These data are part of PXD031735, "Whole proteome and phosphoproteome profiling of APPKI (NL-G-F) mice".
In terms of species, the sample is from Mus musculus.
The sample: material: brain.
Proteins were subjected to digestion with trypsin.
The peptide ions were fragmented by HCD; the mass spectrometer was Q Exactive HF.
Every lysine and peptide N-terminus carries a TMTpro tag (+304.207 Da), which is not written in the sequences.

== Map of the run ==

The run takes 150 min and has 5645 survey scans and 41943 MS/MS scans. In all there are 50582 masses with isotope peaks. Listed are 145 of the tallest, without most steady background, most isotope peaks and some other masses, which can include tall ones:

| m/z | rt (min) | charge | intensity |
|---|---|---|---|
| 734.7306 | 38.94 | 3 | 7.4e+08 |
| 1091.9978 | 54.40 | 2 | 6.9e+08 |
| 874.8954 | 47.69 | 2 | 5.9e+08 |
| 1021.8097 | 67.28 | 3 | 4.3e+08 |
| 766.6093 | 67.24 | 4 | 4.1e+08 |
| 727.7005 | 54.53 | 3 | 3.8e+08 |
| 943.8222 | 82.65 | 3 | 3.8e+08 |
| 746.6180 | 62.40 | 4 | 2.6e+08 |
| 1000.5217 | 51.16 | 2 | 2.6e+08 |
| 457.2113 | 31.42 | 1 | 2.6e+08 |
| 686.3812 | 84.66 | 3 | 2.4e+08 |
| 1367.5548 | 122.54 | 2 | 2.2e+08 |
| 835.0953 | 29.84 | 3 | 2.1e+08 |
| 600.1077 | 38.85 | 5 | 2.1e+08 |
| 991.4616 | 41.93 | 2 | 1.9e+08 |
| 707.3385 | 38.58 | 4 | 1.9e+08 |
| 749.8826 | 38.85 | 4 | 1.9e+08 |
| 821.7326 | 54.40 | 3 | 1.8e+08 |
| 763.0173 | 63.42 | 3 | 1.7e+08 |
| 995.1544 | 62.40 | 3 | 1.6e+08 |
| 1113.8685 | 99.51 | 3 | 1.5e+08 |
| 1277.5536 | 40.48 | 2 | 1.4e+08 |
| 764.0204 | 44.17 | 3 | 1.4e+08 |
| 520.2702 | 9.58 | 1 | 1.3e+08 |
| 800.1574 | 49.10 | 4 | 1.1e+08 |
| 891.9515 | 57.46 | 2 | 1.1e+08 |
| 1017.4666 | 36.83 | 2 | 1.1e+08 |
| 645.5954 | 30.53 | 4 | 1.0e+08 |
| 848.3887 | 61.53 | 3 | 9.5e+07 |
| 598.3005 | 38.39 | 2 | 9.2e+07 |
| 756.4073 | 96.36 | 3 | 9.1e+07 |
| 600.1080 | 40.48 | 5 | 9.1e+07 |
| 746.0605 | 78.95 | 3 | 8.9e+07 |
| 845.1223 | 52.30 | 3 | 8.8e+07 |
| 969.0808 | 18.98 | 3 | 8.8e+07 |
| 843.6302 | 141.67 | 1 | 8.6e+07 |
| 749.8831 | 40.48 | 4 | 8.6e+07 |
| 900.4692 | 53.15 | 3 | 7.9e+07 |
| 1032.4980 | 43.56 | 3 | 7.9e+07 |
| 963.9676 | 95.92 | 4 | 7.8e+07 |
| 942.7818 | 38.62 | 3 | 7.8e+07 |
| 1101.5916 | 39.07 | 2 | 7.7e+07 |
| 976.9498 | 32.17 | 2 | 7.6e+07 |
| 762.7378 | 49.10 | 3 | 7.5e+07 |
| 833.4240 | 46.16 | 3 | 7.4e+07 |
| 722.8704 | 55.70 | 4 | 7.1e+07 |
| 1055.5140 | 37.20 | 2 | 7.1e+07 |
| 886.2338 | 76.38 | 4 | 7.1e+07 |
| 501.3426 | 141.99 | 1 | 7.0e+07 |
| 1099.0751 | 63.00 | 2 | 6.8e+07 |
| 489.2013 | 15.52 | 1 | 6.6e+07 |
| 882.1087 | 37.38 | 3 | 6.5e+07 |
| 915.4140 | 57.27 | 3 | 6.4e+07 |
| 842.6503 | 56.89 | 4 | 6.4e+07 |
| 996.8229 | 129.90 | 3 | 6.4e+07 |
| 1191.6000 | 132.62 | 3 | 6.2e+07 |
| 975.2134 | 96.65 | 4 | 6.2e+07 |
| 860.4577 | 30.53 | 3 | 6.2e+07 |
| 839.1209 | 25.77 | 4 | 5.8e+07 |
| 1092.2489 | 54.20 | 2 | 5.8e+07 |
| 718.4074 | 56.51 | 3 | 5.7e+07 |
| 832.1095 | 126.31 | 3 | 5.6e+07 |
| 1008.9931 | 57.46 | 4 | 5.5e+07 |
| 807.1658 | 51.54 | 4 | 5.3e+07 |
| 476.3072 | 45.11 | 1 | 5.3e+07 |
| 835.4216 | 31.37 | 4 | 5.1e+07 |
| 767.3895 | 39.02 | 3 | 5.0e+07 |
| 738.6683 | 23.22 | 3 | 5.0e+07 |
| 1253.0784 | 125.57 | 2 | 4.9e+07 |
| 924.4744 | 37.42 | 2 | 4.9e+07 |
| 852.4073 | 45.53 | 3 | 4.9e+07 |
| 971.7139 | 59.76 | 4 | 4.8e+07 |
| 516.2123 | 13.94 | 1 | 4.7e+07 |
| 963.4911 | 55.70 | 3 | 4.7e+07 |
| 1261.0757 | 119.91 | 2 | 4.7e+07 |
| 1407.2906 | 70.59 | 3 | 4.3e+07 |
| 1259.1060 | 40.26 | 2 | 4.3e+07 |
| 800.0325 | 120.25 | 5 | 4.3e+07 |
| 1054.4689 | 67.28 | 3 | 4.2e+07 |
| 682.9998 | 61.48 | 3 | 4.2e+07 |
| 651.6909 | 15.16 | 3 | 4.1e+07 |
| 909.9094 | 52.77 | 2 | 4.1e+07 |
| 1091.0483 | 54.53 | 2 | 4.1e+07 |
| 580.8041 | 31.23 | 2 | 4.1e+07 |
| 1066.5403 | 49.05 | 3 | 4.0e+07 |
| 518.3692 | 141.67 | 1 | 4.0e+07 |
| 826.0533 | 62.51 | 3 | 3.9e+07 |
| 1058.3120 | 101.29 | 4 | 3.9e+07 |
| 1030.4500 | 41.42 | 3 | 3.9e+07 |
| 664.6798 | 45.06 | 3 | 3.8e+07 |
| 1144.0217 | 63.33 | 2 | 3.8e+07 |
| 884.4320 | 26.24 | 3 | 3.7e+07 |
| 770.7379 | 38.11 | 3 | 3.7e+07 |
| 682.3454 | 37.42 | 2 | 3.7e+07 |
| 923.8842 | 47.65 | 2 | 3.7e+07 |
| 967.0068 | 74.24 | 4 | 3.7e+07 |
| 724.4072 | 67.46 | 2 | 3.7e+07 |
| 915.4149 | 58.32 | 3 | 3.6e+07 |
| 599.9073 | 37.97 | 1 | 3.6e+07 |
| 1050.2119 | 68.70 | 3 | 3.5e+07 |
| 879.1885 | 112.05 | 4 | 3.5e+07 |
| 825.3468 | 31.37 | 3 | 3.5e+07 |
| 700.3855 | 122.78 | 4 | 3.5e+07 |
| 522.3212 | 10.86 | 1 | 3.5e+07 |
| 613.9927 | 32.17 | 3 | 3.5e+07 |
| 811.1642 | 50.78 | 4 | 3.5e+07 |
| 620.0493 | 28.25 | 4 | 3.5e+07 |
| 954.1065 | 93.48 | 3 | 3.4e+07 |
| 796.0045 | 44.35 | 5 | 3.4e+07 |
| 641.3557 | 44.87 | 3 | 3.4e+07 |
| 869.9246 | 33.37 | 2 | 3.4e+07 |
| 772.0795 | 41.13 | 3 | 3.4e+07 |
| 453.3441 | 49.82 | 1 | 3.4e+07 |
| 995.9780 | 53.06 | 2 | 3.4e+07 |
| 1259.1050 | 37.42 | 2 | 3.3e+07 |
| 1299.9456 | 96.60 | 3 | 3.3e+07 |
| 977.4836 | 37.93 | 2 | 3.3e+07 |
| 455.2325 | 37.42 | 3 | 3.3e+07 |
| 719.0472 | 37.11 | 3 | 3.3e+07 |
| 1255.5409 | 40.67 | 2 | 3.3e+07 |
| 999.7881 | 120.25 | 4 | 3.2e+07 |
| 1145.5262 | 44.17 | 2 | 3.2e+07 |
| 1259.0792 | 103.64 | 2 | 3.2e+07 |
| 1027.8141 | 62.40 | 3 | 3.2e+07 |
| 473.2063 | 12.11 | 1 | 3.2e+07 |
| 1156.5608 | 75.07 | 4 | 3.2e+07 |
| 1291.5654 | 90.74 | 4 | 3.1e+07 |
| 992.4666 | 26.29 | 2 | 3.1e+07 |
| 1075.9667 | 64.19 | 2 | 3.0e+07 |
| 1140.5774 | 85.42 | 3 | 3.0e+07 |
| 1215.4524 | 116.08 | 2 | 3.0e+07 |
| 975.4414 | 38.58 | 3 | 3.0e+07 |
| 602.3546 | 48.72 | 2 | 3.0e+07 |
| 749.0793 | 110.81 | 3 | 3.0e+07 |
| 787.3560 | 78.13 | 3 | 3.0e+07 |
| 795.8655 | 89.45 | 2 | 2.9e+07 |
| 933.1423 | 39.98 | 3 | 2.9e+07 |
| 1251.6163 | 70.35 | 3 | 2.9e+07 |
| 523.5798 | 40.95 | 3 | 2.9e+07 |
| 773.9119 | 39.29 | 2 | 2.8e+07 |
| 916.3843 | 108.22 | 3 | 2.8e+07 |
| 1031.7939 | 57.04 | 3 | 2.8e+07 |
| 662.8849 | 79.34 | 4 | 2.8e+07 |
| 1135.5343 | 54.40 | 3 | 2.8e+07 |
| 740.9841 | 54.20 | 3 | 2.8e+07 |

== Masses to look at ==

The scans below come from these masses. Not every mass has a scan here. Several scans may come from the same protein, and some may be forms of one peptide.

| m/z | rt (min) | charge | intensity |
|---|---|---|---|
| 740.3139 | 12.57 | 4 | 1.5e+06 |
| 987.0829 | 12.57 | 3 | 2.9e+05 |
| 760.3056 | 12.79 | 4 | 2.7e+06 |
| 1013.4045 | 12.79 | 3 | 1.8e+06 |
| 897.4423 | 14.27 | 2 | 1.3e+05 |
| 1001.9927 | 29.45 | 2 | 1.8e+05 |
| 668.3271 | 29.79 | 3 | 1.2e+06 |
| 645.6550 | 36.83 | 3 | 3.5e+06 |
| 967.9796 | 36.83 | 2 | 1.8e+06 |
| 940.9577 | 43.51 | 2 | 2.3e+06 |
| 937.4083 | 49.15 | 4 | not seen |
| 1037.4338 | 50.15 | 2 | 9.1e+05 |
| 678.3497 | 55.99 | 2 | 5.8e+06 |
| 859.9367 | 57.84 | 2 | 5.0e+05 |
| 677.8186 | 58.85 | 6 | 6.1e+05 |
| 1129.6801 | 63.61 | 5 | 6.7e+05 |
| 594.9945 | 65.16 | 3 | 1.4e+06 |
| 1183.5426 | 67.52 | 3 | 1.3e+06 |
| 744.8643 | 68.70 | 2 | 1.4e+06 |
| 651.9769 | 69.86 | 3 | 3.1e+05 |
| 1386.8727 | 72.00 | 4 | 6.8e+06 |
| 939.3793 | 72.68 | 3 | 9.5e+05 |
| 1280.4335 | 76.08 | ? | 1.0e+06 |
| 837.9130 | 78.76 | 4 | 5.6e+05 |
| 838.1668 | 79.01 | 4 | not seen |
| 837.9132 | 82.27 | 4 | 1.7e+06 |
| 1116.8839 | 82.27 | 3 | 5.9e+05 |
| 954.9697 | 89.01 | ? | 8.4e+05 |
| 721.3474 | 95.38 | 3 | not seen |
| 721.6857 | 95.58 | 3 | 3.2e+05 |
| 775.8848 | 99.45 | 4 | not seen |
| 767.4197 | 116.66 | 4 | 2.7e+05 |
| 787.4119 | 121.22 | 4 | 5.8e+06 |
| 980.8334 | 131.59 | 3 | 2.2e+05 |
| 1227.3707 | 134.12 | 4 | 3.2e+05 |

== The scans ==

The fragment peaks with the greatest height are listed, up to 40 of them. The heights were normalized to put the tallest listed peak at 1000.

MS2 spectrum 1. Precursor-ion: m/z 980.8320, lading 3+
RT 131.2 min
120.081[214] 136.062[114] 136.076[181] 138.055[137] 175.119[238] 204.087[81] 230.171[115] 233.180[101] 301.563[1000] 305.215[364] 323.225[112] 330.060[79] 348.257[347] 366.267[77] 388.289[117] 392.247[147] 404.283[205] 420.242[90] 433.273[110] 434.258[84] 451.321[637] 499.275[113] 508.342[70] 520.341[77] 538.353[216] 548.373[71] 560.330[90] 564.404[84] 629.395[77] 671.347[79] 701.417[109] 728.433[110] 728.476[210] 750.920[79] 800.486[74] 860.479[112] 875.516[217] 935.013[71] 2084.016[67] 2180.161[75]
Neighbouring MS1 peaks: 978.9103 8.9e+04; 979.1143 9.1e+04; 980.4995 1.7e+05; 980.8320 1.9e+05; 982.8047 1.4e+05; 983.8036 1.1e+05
Matched peaks: 120.081 immonium F, 136.076 immonium Y, 305.215 cleaved tag, 404.283 b1, 451.321 y1, 520.341 a3, 538.353 y2, 629.395 b4-H2O, 671.347 y8++, 701.417 y3, 750.920 b12-H3PO4++, 800.486 y4, 875.516 b6
Suggested sequence: VGSVLDS(ph)RVSVDS(ph)NLFVYSK with an M+1 precursor
Match probability: 50%
Not ruled out: VGSVLDSRVS(ph)VDS(ph)NLFVYSK with an M+1 precursor (confidence 30%); something unlisted (confidence 20%)

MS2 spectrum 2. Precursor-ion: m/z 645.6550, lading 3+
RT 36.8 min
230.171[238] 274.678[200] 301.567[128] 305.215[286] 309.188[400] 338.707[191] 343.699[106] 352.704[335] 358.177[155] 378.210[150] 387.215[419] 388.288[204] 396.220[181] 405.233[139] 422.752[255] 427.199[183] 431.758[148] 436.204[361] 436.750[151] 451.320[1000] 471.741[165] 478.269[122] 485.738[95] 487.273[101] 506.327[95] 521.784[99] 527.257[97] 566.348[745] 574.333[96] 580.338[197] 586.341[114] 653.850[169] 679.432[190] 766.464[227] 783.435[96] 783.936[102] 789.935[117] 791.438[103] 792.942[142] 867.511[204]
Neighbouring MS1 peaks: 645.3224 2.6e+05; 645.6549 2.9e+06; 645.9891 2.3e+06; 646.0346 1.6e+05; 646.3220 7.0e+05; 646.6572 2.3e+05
Matched peaks: 274.678 b2++, 305.215 cleaved tag, 309.188 b3-H3PO4++, 352.704 b4-H3PO4++, 358.177 b3++, 436.204 b5-H3PO4++, 451.320 y1, 485.738 b6-H3PO4++, 566.348 y2, 679.432 y3, 766.464 y4, 867.511 y5
Suggested sequence: SRS(ph)SS(ph)VTSIDK
Match probability: 85%
Not ruled out: something unlisted (confidence 15%)

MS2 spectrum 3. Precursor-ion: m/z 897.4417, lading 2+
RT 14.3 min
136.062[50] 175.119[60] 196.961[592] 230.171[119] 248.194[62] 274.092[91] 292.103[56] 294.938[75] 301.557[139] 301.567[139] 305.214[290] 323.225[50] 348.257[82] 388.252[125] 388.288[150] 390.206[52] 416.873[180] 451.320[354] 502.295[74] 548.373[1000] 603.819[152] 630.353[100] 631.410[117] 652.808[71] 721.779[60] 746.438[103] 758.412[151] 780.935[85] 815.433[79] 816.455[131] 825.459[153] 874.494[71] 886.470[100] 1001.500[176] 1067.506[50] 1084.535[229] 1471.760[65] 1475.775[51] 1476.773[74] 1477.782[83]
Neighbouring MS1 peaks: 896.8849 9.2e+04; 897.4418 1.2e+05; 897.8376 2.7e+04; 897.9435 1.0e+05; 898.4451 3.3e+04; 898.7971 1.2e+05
Matched peaks: 305.214 cleaved tag, 451.320 y1, 502.295 b2-CH4SO, 548.373 y2, 630.353 b3-CH4SO, 631.410 y3-H3PO4, 746.438 y4-H3PO4, 758.412 b4-CH4SO, 815.433 b5-CH4SO, 874.494 y6-H3PO4, 886.470 b6-CH4SO, 1001.500 b7-CH4SO
Suggested sequence: M(ox)NQQGADT(ph)PK
Match probability: 99%

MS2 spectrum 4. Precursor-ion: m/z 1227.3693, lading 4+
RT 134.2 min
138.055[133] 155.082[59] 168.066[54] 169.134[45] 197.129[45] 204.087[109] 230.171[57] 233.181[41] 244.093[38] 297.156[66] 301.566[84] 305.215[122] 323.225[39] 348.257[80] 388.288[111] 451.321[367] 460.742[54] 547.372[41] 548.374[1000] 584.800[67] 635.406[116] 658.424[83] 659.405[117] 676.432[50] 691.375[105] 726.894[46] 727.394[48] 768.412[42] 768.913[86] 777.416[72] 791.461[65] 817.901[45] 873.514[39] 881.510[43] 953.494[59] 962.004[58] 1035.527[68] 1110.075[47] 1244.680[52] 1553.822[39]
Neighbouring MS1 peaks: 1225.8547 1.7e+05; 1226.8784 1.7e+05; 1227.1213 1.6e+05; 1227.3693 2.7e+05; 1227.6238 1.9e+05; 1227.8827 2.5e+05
Matched peaks: 155.082 internal PG, 244.093 internal QD, 297.156 internal PAQ, 305.215 cleaved tag, 451.321 y1, 548.374 y2, 658.424 b3-NH3, 659.405 y3-NH3, 676.432 y3, 691.375 b9-H3PO4++, 726.894 b10-H3PO4++, 727.394 b10-H3PO4++ isotope, 777.416 b11-H3PO4++, 791.461 y4, 873.514 b5-H3PO4, 962.004 b15-H3PO4++, 1035.527 y6, 1110.075 b18-H3PO4++, 1244.680 b8-H3PO4, 1553.822 b11-H3PO4
Suggested sequence: LRTES(ph)IEEHATPNSAPAQWPGVSSLIN(deam)LLSSAQDEDQPK with an M+1 precursor
Match probability: 40%
Not ruled out: LRTES(ph)IEEHATPNSAPAQWPGVSSLINLLSSAQDEDQPK with an M+2 precursor (confidence 25%); LRT(ph)ESIEEHATPNSAPAQWPGVSSLINLLSSAQDEDQPK with an M+2 precursor (confidence 10%); LRTES(ph)IEEHATPNSAPAQWPGVSSLINLLSSAQ(deam)DEDQPK with an M+1 precursor (confidence 10%); something unlisted (confidence 15%)

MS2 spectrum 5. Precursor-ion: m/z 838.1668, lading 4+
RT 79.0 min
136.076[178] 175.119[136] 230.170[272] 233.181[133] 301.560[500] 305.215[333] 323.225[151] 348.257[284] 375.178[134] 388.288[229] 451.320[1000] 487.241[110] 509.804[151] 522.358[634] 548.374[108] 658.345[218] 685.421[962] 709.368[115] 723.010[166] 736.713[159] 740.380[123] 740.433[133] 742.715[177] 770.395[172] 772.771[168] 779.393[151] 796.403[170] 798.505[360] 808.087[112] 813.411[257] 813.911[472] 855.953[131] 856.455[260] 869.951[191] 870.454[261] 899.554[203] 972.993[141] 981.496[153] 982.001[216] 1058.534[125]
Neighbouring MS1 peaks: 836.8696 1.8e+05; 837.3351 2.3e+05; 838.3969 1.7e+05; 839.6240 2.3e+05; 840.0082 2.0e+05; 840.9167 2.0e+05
Matched peaks: 136.076 immonium Y, 305.215 cleaved tag, 451.320 y1, 509.804 y6-H2O++, 522.358 y2, 658.345 b9++, 685.421 y3, 709.368 b4, 796.403 b5, 798.505 y4, 813.411 b13-H3PO4++, 813.911 b13-H3PO4++ isotope, 869.951 b14-H3PO4++, 870.454 b14-H3PO4++ isotope, 899.554 y5
Suggested sequence: TSSESIYSRPGSS(ph)IPGS(ph)PGHTIYAK with an M+2 precursor
Match probability: 55%
Not ruled out: TSSESIYSRPGS(ph)SIPGS(ph)PGHTIYAK with an M+2 precursor (confidence 25%); TSSESIYS(ph)RPGSSIPGS(ph)PGHTIYAK with an M+2 precursor (confidence 5%); something unlisted (confidence 15%)

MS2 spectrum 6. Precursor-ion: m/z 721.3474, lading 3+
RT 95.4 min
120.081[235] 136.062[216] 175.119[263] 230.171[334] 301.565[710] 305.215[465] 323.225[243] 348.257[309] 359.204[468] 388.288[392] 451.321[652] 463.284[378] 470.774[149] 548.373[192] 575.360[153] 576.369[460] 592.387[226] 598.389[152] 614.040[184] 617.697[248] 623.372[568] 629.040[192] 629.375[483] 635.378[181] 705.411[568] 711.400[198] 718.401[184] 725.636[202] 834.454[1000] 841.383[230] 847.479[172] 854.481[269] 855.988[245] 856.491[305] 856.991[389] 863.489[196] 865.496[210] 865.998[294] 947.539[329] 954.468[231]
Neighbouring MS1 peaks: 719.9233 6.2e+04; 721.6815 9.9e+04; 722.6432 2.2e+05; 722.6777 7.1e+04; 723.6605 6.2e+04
Matched peaks: 175.119 y1, 305.215 cleaved tag, 359.204 y3, 463.284 b2, 548.373 a3, 576.369 b3, 705.411 b4, 834.454 b5, 841.383 y14-H2O++, 947.539 b6
Suggested sequence: TGLEELVLSEM(ox)NS(ph)PSR
Match probability: 65%
Not ruled out: TGLEELVLS(ph)EM(ox)NSPSR (confidence 25%)

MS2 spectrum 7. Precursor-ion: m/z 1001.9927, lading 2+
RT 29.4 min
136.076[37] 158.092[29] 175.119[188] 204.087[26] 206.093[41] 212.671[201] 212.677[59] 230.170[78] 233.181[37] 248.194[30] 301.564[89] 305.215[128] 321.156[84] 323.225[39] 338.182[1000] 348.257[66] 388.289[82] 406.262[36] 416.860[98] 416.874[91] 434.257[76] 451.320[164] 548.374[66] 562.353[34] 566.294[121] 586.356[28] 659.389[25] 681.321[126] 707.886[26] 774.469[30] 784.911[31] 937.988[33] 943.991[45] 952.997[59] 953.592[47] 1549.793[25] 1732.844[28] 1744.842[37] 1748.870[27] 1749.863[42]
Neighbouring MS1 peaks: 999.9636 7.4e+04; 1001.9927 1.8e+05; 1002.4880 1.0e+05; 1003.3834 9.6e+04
Matched peaks: 136.076 immonium Y, 158.092 y1-NH3, 175.119 y1, 305.215 cleaved tag, 321.156 y2-NH3, 338.182 y2, 406.262 a1, 434.257 b1, 566.294 y4, 681.321 y5, 952.997 p-H3PO4++, 953.592 b3
Suggested sequence: ESKSS(ph)DDIDYR
Match probability: 45%
Not ruled out: ESKS(ph)SDDIDYR (confidence 40%); something unlisted (confidence 15%)

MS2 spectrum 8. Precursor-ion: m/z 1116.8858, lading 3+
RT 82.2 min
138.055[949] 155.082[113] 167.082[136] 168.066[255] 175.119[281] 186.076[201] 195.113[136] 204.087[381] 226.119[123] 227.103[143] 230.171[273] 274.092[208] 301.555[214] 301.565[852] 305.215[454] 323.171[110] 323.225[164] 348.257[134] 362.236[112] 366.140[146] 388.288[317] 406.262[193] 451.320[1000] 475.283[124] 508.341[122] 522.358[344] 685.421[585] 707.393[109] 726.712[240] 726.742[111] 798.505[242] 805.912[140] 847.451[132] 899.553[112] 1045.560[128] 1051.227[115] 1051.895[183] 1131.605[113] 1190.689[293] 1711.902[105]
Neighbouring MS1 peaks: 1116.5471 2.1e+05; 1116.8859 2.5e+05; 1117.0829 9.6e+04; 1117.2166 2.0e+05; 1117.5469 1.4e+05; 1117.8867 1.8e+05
Matched peaks: 305.215 cleaved tag, 406.262 b1, 451.320 y1, 475.283 b2-H3PO4, 522.358 y2, 685.421 y3, 707.393 y11-H3PO4++, 798.505 y4, 899.553 y5, 1190.689 y8
Suggested sequence: TS(ph)SESIYSRPGSSIPGS(ph)PGHTIYAK with an M+1 precursor
Match probability: 40%
Not ruled out: TSS(ph)ESIYSRPGSSIPGS(ph)PGHTIYAK with an M+1 precursor (confidence 20%); TSSES(ph)IYSRPGSSIPGS(ph)PGHTIYAK with an M+1 precursor (confidence 10%); something unlisted (confidence 30%)

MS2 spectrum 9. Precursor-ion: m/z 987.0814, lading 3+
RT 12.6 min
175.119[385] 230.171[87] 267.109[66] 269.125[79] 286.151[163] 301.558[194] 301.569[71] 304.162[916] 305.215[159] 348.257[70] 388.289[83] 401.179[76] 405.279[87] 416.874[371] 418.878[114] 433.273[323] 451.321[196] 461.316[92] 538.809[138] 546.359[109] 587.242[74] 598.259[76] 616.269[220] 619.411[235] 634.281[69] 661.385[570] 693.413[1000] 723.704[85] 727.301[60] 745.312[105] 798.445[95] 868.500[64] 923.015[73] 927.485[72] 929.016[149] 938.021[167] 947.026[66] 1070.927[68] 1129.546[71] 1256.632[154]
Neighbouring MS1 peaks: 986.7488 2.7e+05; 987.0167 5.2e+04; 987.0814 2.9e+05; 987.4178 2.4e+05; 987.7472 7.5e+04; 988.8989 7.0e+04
Matched peaks: 175.119 y1, 267.109 internal HE, 286.151 y2-H2O, 304.162 y2, 305.215 cleaved tag, 401.179 y3-H2O, 405.279 a1, 433.273 b1, 546.359 b2, 616.269 y5-H3PO4, 661.385 b3, 798.445 b4, 927.485 b5, 1129.546 b7
Suggested sequence: QLDHESDDADREDEERS(ph)QDER with an M+1 precursor
Match probability: 60%
Not ruled out: QLDHES(ph)DDADREDEERSQDER with an M+1 precursor (confidence 30%)

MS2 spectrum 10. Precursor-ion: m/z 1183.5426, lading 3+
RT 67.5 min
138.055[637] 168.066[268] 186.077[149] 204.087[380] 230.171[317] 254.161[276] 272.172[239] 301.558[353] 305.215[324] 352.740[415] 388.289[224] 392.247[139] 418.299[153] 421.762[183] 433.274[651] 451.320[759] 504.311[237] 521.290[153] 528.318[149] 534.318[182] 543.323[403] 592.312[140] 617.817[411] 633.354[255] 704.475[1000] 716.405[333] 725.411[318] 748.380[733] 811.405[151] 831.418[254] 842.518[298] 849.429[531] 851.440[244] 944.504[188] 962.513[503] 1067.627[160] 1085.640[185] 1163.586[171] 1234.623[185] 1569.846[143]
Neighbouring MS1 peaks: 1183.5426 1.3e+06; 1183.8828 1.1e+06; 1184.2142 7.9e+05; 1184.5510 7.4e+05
Matched peaks: 254.161 internal PR, 305.215 cleaved tag, 352.740 y3++, 433.274 b1, 451.320 y1, 504.311 b2, 543.323 y7-H3PO4++, 592.312 y7++, 633.354 b3, 704.475 y3, 748.380 b4, 831.418 b5-H2O, 849.429 b5, 944.504 b6-H2O, 962.513 b6, 1085.640 y7-H3PO4, 1163.586 b8, 1234.623 b9
Suggested sequence: QAEDTISNASSQLSS(ph)PPTS(ph)PQSS(ph)PRK
Match probability: 25%
Not ruled out: QAEDTISNASS(ph)QLSSPPTS(ph)PQSS(ph)PRK (confidence 15%); QAEDTISNASSQLS(ph)SPPTS(ph)PQSS(ph)PRK (confidence 10%); QAEDTISNASSQLSSPPT(ph)S(ph)PQSS(ph)PRK (confidence 5%); something unlisted (confidence 45%)

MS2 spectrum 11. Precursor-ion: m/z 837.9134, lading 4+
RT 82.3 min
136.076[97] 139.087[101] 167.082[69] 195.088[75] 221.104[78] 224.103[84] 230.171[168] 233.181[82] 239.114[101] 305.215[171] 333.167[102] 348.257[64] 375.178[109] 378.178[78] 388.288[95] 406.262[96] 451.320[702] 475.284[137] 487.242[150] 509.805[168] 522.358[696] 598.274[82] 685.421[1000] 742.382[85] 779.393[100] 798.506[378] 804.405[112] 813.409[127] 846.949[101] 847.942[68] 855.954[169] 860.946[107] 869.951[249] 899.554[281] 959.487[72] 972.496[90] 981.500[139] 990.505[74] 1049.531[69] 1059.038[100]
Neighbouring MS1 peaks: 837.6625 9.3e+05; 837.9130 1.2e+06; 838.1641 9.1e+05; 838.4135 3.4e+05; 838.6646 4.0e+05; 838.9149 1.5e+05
Matched peaks: 136.076 immonium Y, 195.088 internal GH, 221.104 internal HT-H2O, 239.114 internal HT, 305.215 cleaved tag, 406.262 b1, 451.320 y1, 475.284 b2-H3PO4, 509.805 y6-H2O++, 522.358 y2, 685.421 y3, 798.506 y4, 804.405 y12-NH3++, 813.409 b13-H3PO4++, 869.951 b14-H3PO4++, 899.554 y5
Suggested sequence: TS(ph)SESIYSRPGSSIPGS(ph)PGHTIYAK with an M+1 precursor
Match probability: 55%
Not ruled out: TSS(ph)ESIYSRPGSSIPGS(ph)PGHTIYAK with an M+1 precursor (confidence 15%); TSSES(ph)IYSRPGSSIPGS(ph)PGHTIYAK with an M+1 precursor (confidence 5%); something unlisted (confidence 25%)

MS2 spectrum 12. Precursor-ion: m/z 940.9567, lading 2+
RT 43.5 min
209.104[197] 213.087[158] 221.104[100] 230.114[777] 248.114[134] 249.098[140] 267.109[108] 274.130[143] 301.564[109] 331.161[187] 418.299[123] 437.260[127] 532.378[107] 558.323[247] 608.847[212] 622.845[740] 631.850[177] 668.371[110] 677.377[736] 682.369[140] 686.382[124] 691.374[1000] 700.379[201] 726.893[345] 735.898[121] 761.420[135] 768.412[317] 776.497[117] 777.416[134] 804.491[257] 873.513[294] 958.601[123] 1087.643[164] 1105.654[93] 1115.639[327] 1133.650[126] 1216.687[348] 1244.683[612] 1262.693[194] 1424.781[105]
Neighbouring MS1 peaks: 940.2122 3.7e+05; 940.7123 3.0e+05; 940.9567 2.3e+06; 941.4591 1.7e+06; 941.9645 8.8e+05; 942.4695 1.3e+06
Matched peaks: 209.104 internal HA, 213.087 y2-NH3, 230.114 y2, 249.098 internal EH-H2O, 267.109 internal EH, 331.161 y3, 418.299 b1, 558.323 b7-H3PO4++, 622.845 b8-H3PO4++, 691.374 b9-H3PO4++, 726.893 b10-H3PO4++, 776.497 a4, 777.416 b11-H3PO4++, 804.491 b4, 873.513 b5-H3PO4, 1115.639 b7-H3PO4, 1244.683 b8-H3PO4
Suggested sequence: LRTES(ph)IEEHATPN
Match probability: 70%
Not ruled out: LRTESIEEHAT(ph)PN (confidence 30%)

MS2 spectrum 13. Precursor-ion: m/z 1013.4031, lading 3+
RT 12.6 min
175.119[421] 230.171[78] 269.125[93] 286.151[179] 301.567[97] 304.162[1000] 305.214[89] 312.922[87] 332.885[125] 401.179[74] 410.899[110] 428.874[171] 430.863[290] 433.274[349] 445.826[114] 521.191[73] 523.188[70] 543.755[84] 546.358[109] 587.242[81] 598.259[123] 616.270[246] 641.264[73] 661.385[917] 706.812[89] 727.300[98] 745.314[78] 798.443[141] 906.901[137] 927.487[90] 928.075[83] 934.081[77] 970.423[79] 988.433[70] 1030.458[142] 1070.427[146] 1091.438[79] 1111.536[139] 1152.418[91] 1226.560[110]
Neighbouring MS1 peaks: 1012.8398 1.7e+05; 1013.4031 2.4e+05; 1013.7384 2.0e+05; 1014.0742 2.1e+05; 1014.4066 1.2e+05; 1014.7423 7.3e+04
Matched peaks: 175.119 y1, 286.151 y2-H2O, 304.162 y2, 305.214 cleaved tag, 401.179 y3-H2O, 433.274 b1, 546.358 b2, 616.270 y5-H3PO4, 661.385 b3, 706.812 b10-H3PO4++, 798.443 b4, 906.901 b13-H3PO4++, 927.487 b5, 1030.458 y8-H3PO4, 1111.536 b7-H3PO4, 1226.560 b8-H3PO4
Suggested sequence: QLDHES(ph)DDADREDEERS(ph)QDER
Match probability: 99%

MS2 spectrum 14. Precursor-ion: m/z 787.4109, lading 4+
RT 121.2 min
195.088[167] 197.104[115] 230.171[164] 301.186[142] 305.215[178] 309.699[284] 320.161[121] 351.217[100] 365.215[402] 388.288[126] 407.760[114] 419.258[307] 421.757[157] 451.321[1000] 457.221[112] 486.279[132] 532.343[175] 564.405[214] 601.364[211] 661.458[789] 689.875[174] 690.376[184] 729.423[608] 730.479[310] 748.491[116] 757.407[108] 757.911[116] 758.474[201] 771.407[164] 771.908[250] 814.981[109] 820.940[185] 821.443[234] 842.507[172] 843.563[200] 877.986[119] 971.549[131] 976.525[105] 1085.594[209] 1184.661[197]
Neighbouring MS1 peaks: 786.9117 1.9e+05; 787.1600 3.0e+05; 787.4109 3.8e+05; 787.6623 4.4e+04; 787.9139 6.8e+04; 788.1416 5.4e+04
Matched peaks: 195.088 internal HG, 305.215 cleaved tag, 320.161 internal GYV, 419.258 b1, 451.321 y1, 457.221 internal VHGY, 532.343 b2, 564.405 y2, 601.364 b3-H3PO4, 661.458 y3, 689.875 b10-H3PO4++, 690.376 b10-H3PO4++ isotope, 729.423 b4-H3PO4, 730.479 y4-H3PO4, 771.407 b11-H3PO4++, 771.908 b11-H3PO4++ isotope, 820.940 b12-H3PO4++, 821.443 b12-H3PO4++ isotope, 842.507 b5-H3PO4, 843.563 y5-H3PO4, 971.549 b6-H3PO4, 1085.594 b7-H3PO4, 1184.661 b8-H3PO4
Suggested sequence: NLS(ph)QIENVHGYVLQSHIS(ph)PLK with an M+2 precursor
Match probability: 90%

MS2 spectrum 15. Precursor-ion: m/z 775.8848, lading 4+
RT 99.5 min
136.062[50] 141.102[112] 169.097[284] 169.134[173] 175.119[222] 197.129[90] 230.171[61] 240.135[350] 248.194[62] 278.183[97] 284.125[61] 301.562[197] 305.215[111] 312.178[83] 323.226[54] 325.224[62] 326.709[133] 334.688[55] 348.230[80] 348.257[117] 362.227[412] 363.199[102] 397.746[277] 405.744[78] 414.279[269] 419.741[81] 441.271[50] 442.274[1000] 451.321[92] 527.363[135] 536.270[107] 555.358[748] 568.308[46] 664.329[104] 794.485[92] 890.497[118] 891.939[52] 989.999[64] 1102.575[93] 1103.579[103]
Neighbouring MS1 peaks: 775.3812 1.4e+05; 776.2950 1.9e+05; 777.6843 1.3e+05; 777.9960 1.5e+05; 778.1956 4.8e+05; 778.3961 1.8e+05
Matched peaks: 141.102 internal PA-CO, 169.097 internal PA, 169.134 internal PV-CO, 175.119 y1, 197.129 internal PV, 240.135 internal PAA, 278.183 b2++, 305.215 cleaved tag, 312.178 y2, 326.709 b3++, 362.227 b4++, 397.746 b5++, 414.279 a1, 442.274 b1, 527.363 a2, 536.270 y4, 555.358 b2, 664.329 y5, 794.485 b5, 890.497 y7, 1102.575 y9, 1103.579 y9 isotope
Suggested sequence: HIPAALPVS(ph)GTLSS(ph)SNPDLLQSHHR with an M+2 precursor
Match probability: 10%
Not ruled out: HIPAALPVS(ph)GTLS(ph)SSNPDLLQSHHR with an M+2 precursor (confidence 10%); HIPAALPVS(ph)GTLSSS(ph)NPDLLQSHHR with an M+2 precursor (confidence 10%); HIPAALPVSGTLS(ph)S(ph)SNPDLLQSHHR with an M+2 precursor (confidence 10%); something unlisted (confidence 60%)

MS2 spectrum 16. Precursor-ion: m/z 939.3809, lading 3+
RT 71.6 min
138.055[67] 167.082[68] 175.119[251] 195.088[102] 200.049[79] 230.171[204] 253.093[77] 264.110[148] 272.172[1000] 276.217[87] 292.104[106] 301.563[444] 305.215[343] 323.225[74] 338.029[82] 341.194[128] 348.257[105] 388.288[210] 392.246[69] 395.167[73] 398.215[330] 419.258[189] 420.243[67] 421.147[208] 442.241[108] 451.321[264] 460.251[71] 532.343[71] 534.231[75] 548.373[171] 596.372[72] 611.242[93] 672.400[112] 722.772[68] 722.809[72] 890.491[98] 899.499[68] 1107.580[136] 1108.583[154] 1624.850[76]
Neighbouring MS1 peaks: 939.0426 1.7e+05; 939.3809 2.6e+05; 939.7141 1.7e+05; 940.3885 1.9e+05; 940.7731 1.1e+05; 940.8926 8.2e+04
Matched peaks: none
Suggested sequence: unknown

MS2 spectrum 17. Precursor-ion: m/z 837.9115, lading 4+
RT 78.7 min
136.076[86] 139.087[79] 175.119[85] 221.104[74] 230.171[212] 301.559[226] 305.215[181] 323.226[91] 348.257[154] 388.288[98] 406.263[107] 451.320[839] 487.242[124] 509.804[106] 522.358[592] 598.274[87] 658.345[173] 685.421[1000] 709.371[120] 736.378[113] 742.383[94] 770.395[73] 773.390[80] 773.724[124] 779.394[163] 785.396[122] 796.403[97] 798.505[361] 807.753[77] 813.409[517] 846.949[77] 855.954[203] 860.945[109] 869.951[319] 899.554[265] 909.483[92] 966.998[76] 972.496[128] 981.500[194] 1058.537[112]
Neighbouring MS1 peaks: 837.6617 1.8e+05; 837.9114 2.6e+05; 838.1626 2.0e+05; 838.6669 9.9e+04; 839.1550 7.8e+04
Matched peaks: 136.076 immonium Y, 305.215 cleaved tag, 406.263 b1, 451.320 y1, 509.804 y6-H2O++, 522.358 y2, 658.345 b9++, 685.421 y3, 709.371 b4, 796.403 b5, 798.505 y4, 813.409 b13-H3PO4++, 869.951 b14-H3PO4++, 899.554 y5, 909.483 b6
Suggested sequence: TSSESIYSRPGSS(ph)IPGS(ph)PGHTIYAK with an M+1 precursor
Match probability: 80%
Not ruled out: TSSESIYSRPGS(ph)SIPGS(ph)PGHTIYAK with an M+1 precursor (confidence 15%)

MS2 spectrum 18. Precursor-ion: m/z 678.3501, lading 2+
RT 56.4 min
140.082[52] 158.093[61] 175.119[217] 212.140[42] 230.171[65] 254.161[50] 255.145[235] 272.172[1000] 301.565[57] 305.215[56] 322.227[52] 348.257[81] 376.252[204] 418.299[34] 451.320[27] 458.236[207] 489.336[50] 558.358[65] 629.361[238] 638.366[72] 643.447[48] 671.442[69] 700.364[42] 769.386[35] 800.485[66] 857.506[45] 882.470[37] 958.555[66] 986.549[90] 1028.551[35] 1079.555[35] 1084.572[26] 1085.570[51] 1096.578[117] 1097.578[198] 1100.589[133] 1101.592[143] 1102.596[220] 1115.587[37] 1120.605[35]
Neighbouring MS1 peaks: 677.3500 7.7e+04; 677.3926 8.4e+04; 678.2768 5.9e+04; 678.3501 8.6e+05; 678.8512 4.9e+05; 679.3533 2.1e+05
Matched peaks: 158.093 y1-NH3, 175.119 y1, 254.161 y2-H2O, 255.145 y2-NH3, 272.172 y2, 305.215 cleaved tag, 348.257 a1, 376.252 b1, 458.236 y4, 489.336 b2, 558.358 b3-H3PO4, 629.361 p-H3PO4++, 671.442 b4-H3PO4, 700.364 y6, 769.386 y7-H3PO4, 800.485 b5-H3PO4, 857.506 b6-H3PO4, 882.470 y8-H3PO4, 986.549 b7-H3PO4
Suggested sequence: AIS(ph)LEGEPR
Match probability: 99%

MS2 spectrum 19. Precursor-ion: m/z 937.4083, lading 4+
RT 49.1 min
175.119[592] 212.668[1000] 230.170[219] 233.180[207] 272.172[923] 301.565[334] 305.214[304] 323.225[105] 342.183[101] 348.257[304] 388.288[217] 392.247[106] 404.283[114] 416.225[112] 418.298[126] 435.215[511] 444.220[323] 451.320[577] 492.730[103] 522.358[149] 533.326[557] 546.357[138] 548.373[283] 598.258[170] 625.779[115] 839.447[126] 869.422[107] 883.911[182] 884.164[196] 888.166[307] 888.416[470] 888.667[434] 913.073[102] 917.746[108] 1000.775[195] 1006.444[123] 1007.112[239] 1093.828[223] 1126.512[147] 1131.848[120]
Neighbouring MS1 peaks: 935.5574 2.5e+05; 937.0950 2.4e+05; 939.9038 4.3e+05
Matched peaks: 175.119 y1, 272.172 y2, 305.214 cleaved tag, 342.183 y6-H3PO4++, 418.298 b1, 435.215 y8-H3PO4++, 492.730 y9-H3PO4++, 533.326 b2, 625.779 y11-H3PO4++, 869.422 y8-H3PO4, 1126.512 b18-NH3++
Suggested sequence: LDHELS(ph)LDRESEAGTGSSEHEDGEREGS(ph)PR with an M+1 precursor
Match probability: 35%
Not ruled out: LDHELSLDRES(ph)EAGTGSSEHEDGEREGS(ph)PR with an M+1 precursor (confidence 15%); LDHELSLDRESEAGTGS(ph)SEHEDGEREGS(ph)PR with an M+1 precursor (confidence 15%); LDHELSLDRESEAGTGSS(ph)EHEDGEREGS(ph)PR with an M+1 precursor (confidence 15%); something unlisted (confidence 20%)

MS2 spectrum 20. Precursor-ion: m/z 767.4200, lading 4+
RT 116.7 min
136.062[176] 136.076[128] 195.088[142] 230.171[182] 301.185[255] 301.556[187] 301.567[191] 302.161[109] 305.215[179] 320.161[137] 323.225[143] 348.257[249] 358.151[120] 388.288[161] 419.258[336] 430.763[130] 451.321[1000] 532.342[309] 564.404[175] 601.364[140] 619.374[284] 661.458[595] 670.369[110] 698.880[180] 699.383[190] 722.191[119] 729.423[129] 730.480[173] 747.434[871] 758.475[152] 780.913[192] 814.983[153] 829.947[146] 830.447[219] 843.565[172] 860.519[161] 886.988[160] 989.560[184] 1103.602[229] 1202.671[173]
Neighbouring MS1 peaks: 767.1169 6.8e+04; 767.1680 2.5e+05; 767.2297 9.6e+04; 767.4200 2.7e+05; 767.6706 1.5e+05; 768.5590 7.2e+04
Matched peaks: 136.076 immonium Y, 195.088 internal HG, 305.215 cleaved tag, 320.161 internal GYV, 358.151 internal HGY, 419.258 b1, 451.321 y1, 532.342 b2, 564.404 y2, 601.364 b3-H2O, 619.374 b3, 661.458 y3, 670.369 b9++, 698.880 b10++, 699.383 b10++ isotope, 729.423 b4-H2O, 730.480 y4-H3PO4, 747.434 b4, 829.947 b12++, 830.447 b12++ isotope, 843.565 y5-H3PO4, 860.519 b5, 989.560 b6, 1103.602 b7, 1202.671 b8
Suggested sequence: NLSQIENVHGYVLQSHIS(ph)PLK with an M+2 precursor
Match probability: 99%

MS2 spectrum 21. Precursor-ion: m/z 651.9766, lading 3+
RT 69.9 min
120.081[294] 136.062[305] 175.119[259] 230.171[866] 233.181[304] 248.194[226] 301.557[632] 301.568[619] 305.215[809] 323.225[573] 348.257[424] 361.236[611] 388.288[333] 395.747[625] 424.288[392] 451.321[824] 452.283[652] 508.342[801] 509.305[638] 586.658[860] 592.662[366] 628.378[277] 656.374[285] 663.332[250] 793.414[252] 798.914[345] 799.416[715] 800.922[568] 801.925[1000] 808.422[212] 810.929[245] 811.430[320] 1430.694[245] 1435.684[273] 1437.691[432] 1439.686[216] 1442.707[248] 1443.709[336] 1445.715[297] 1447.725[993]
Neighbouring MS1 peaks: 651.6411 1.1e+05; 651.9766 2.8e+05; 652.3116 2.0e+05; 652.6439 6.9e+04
Matched peaks: 120.081 immonium F, 305.215 cleaved tag, 361.236 y4++, 395.747 y5-H3PO4++, 424.288 a1, 451.321 y1, 452.283 b1, 508.342 y2, 509.305 b2, 628.378 a3, 656.374 b3
Suggested sequence: FGFS(ph)QDS(ph)GRGK
Match probability: 99%

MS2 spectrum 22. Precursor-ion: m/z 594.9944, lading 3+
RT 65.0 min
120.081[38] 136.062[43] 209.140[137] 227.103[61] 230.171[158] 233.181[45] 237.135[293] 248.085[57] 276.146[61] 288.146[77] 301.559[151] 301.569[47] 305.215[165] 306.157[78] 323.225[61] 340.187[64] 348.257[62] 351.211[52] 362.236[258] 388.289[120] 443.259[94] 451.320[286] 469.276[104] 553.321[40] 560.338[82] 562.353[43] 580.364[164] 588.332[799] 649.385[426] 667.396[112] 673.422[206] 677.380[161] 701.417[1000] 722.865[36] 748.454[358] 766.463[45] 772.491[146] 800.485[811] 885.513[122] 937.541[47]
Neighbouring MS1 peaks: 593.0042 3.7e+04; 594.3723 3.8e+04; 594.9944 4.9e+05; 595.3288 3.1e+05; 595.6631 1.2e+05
Matched peaks: 209.140 internal VH-CO, 227.103 internal PE, 237.135 internal VH, 305.215 cleaved tag, 340.187 internal PEL, 362.236 b1, 443.259 y5-H3PO4++, 451.320 y1, 469.276 b6++, 553.321 b8-H3PO4++, 560.338 a3, 562.353 y2-H2O, 580.364 y2, 588.332 b3, 649.385 y3-H3PO4, 673.422 a4, 701.417 b4, 748.454 y4-H3PO4, 772.491 a5, 800.485 b5, 885.513 y5-H3PO4, 937.541 b6
Suggested sequence: GPELVHVS(ph)EK
Match probability: 99%

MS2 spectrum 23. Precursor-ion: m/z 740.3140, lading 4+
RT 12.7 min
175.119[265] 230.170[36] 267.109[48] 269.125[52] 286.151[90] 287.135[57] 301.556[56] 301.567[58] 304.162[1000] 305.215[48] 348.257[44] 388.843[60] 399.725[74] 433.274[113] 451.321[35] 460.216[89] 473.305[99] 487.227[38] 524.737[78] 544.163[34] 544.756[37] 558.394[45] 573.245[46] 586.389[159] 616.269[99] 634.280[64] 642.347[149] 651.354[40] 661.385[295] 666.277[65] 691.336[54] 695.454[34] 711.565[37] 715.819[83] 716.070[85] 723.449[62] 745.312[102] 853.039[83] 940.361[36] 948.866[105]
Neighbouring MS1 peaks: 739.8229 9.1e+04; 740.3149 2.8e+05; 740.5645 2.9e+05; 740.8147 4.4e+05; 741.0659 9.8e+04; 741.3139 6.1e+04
Compared with scan 13, this peptide measures about 79.96 Da lighter. Shared peaks include scan 13's b1, b3, y1 and y2.
Matched peaks: 175.119 y1, 267.109 internal HE, 286.151 y2-H2O, 287.135 y2-NH3, 304.162 y2, 305.215 cleaved tag, 399.725 b4++, 433.274 b1, 460.216 y7++, 487.227 internal RSQD, 524.737 y8++, 573.245 y9-H2O++, 616.269 y5-H2O, 634.280 y5, 661.385 b3, 715.819 p-H3PO4++++, 716.070 p-H3PO4++++ isotope
Suggested sequence: QLDHES(ph)DDADREDEERSQDER
Match probability: 75%
Not ruled out: QLDHESDDADREDEERS(ph)QDER (confidence 10%)

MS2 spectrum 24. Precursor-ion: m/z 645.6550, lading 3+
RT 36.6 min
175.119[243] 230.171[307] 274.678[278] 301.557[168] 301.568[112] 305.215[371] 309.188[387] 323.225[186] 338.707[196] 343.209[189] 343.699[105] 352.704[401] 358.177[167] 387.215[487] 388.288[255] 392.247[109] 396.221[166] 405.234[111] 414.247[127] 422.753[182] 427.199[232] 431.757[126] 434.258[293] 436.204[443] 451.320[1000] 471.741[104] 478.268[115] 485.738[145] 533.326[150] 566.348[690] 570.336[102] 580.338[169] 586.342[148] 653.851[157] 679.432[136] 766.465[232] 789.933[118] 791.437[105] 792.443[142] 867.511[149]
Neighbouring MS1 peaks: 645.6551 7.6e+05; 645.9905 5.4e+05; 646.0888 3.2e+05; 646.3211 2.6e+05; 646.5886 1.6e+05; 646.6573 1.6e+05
Same precursor as scan 2 and at about the same time. Shared peaks include scan 2's b2++, b3++, y1, y2, y3, y4 and y5.
Matched peaks: 274.678 b2++, 305.215 cleaved tag, 309.188 b3-H3PO4++, 352.704 b4-H3PO4++, 358.177 b3++, 392.247 b1, 434.258 y5++, 436.204 b5-H3PO4++, 451.320 y1, 485.738 b6-H3PO4++, 566.348 y2, 679.432 y3, 766.465 y4, 867.511 y5
Suggested sequence: SRS(ph)SS(ph)VTSIDK
Match probability: 90%

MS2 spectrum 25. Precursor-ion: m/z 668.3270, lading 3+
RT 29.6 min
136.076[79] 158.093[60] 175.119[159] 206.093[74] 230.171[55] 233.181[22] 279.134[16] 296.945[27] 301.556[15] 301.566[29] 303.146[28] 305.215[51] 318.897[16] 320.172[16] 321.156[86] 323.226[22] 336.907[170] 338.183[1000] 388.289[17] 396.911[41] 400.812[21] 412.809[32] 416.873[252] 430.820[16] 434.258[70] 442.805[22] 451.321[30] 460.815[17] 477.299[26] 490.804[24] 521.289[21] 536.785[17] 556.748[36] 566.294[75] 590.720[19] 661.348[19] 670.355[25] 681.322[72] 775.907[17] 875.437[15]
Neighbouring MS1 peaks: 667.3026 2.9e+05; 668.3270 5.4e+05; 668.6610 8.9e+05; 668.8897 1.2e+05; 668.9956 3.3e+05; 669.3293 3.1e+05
Matched peaks: 136.076 immonium Y, 158.093 y1-NH3, 175.119 y1, 305.215 cleaved tag, 320.172 y2-H2O, 321.156 y2-NH3, 338.183 y2, 434.258 b1, 477.299 b3++, 521.289 b2, 566.294 y4, 670.355 b7-H3PO4++, 681.322 y5
Suggested sequence: ESKSS(ph)DDIDYR
Match probability: 60%
Not ruled out: ESKS(ph)SDDIDYR (confidence 40%)

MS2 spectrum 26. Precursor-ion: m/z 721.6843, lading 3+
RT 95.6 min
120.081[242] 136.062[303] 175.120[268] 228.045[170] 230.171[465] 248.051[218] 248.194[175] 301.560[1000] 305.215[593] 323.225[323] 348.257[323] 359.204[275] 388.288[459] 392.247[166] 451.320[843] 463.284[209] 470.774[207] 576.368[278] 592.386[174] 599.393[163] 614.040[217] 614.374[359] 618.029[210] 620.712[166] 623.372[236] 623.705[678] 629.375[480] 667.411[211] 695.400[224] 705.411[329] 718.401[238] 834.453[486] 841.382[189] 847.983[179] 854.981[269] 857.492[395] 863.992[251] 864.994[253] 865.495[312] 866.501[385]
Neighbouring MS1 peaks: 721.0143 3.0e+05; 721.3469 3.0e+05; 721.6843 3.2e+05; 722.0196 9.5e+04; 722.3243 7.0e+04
Matched peaks: 175.120 y1, 305.215 cleaved tag, 359.204 y3, 463.284 b2, 576.368 b3, 705.411 b4, 834.453 b5, 841.382 y14-H2O++
Suggested sequence: TGLEELVLSEM(ox)NS(ph)PSR with an M+1 precursor
Match probability: 30%
Not ruled out: TGLEELVLS(ph)EM(ox)NSPSR with an M+1 precursor (confidence 15%); something unlisted (confidence 55%)

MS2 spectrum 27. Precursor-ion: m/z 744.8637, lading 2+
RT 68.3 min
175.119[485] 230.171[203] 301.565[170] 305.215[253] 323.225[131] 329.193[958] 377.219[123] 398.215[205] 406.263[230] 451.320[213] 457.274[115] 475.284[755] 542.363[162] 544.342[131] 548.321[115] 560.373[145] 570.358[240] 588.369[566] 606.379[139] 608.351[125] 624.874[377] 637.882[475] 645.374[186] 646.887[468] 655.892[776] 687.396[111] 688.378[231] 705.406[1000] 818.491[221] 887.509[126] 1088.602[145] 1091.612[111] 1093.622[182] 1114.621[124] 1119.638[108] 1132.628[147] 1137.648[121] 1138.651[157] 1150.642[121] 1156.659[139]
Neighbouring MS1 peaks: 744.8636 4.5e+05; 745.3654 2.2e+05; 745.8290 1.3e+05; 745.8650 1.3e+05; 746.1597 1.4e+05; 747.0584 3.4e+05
Matched peaks: 175.119 y1, 305.215 cleaved tag, 329.193 y3, 398.215 y4-H3PO4, 406.263 b1, 475.284 b2-H3PO4, 588.369 b3-H3PO4, 608.351 y6-H3PO4, 705.406 y7-H3PO4, 818.491 y8-H3PO4
Suggested sequence: TS(ph)LPPIS(ph)PGR
Match probability: 98%

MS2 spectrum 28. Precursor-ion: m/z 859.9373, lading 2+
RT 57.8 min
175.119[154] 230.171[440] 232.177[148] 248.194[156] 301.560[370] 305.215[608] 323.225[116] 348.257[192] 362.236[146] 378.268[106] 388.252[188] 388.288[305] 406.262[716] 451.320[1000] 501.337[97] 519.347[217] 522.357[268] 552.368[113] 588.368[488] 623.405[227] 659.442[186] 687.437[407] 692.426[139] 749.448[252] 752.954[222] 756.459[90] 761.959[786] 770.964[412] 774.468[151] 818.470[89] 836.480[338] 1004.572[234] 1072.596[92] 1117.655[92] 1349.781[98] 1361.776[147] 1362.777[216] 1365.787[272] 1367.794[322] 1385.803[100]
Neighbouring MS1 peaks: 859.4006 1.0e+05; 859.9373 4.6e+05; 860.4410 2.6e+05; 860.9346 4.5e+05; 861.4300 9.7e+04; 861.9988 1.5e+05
Matched peaks: 305.215 cleaved tag, 378.268 a1, 406.262 b1, 451.320 y1, 501.337 b2-H2O, 519.347 b2, 522.357 y2, 588.368 b3-H3PO4, 623.405 y3, 687.437 b4-H3PO4, 692.426 y4-H3PO4, 749.448 y5-H3PO4, 774.468 b5-H3PO4, 836.480 y6-H3PO4
Suggested sequence: TIS(ph)VSGS(ph)TAK
Match probability: 95%

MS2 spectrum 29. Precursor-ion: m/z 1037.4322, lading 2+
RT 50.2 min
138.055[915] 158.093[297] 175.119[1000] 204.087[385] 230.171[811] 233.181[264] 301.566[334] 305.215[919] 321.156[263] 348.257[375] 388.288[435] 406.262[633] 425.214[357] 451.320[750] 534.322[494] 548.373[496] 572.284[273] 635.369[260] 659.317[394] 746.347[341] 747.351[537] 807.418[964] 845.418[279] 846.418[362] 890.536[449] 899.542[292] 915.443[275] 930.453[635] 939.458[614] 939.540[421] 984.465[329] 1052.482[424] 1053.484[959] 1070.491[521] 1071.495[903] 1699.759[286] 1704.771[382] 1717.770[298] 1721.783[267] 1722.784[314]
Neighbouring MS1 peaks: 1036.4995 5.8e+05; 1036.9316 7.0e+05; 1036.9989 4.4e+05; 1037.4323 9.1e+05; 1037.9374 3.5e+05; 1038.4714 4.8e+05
Matched peaks: 158.093 y1-NH3, 175.119 y1, 305.215 cleaved tag, 321.156 y2-NH3, 406.262 b1, 425.214 y3, 534.322 b2, 572.284 y4, 635.369 b3, 659.317 y5, 746.347 y6, 747.351 y6 isotope, 807.418 b5, 845.418 y7, 846.418 y7 isotope
Suggested sequence: TQTGDSS(ph)S(ph)VSSFSYR with an M+1 precursor
Match probability: 35%
Not ruled out: TQTGDS(ph)S(ph)SVSSFSYR with an M+1 precursor (confidence 30%); TQTGDS(ph)SS(ph)VSSFSYR with an M+1 precursor (confidence 30%)

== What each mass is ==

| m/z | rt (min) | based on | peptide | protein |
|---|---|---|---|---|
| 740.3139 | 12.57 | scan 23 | QLDHES(ph)DDADREDEERSQDER (site uncertain) | Dmxl2 |
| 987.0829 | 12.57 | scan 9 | QLDHESDDADREDEERS(ph)QDER with an M+1 precursor (site uncertain) | Dmxl2 |
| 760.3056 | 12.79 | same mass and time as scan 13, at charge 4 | QLDHES(ph)DDADREDEERS(ph)QDER | Dmxl2 |
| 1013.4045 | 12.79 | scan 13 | QLDHES(ph)DDADREDEERS(ph)QDER | Dmxl2 |
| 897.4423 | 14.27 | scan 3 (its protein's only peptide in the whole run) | M(ox)NQQGADT(ph)PK | Sec14l2 (rests on one peptide) |
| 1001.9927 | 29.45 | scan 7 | ESKSS(ph)DDIDYR (site uncertain) | Dmxl2 |
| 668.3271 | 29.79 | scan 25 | ESKSS(ph)DDIDYR (site uncertain) | Dmxl2 |
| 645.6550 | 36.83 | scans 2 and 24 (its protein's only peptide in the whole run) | SRS(ph)SS(ph)VTSIDK | Stxbp5 (rests on one peptide) |
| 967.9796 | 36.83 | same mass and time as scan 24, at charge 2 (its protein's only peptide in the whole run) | SRS(ph)SS(ph)VTSIDK | Stxbp5 (rests on one peptide) |
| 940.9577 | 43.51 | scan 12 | LRTES(ph)IEEHATPN (site uncertain) | Dmxl2 |
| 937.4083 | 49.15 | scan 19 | LDHELS(ph)LDRESEAGTGSSEHEDGEREGS(ph)PR with an M+1 precursor (only a guess) | Dmxl2, if the peptide is right |
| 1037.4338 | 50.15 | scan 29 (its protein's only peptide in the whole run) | TQTGDSS(ph)S(ph)VSSFSYR with an M+1 precursor (site uncertain) | Gripap1 (rests on one peptide) |
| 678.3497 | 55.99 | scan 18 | AIS(ph)LEGEPR | Dlg2 |
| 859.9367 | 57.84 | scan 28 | TIS(ph)VSGS(ph)TAK | Dmxl2 |
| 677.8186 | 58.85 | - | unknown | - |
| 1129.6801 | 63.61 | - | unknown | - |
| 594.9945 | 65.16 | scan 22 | GPELVHVS(ph)EK | Dlg2 (or a close relative) |
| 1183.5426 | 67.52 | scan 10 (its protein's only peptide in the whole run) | QAEDTISNASSQLSS(ph)PPTS(ph)PQSS(ph)PRK (only a guess) | Rapgef2, if the peptide is right (rests on one peptide) |
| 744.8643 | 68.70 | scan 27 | TS(ph)LPPIS(ph)PGR | Dlg2 |
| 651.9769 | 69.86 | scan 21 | FGFS(ph)QDS(ph)GRGK | Lzts1 |
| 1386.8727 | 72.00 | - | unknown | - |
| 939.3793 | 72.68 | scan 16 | unknown | - |
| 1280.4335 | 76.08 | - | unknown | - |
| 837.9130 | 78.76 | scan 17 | TSSESIYSRPGSS(ph)IPGS(ph)PGHTIYAK with an M+1 precursor (site uncertain) | Ablim1 |
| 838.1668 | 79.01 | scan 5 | TSSESIYSRPGSS(ph)IPGS(ph)PGHTIYAK with an M+2 precursor (site uncertain) | Ablim1 |
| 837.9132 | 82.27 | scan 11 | TS(ph)SESIYSRPGSSIPGS(ph)PGHTIYAK with an M+1 precursor (uncertain) | Ablim1, if the peptide is right |
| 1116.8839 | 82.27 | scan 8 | TS(ph)SESIYSRPGSSIPGS(ph)PGHTIYAK with an M+1 precursor (only a guess) | Ablim1, if the peptide is right |
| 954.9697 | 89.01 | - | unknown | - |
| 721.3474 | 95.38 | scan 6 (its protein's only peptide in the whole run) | TGLEELVLSEM(ox)NS(ph)PSR (site uncertain) | Gripap1 (rests on one peptide) |
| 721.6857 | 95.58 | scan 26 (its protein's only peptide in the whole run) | TGLEELVLSEM(ox)NS(ph)PSR with an M+1 precursor (only a guess) | Gripap1, if the peptide is right (rests on one peptide) |
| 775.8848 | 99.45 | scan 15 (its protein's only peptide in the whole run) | HIPAALPVS(ph)GTLSS(ph)SNPDLLQSHHR with an M+2 precursor (only a guess) | Rapgef2, if the peptide is right (rests on one peptide) |
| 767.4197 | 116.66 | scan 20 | NLSQIENVHGYVLQSHIS(ph)PLK with an M+2 precursor | Dlg2 |
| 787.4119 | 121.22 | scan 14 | NLS(ph)QIENVHGYVLQSHIS(ph)PLK with an M+2 precursor | Dlg2 |
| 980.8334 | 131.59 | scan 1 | VGSVLDS(ph)RVSVDS(ph)NLFVYSK with an M+1 precursor (uncertain) | Dmxl2, if the peptide is right |
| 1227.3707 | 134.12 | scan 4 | LRTES(ph)IEEHATPNSAPAQWPGVSSLIN(deam)LLSSAQDEDQPK with an M+1 precursor (modification uncertain) | Dmxl2 |

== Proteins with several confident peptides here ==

- Scans 4, 7, 9, 12, 13, 23, 25 and 28: 5 peptides of DmX-like protein 2 (Dmxl2, Q8BPN8). These scans cover residues 418-438, 1397-1406, 2296-2334 and 2704-2714 of its 3032 residues. Scans 1 and 19 may belong here too.
- Scans 6 and 29: 2 peptides of GRIP1-associated protein 1 (Gripap1, Q8VD04). These scans cover residues 608-638 of its 806 residues. Scan 26 may belong here too.
- Scans 14, 18, 20, 22 and 27: 4 peptides of Disks large homolog 2 (Dlg2, Q91XM9). These scans cover residues 38-68, 317-326 and 412-420 of its 852 residues. 1 of the peptides could also come from a close relative.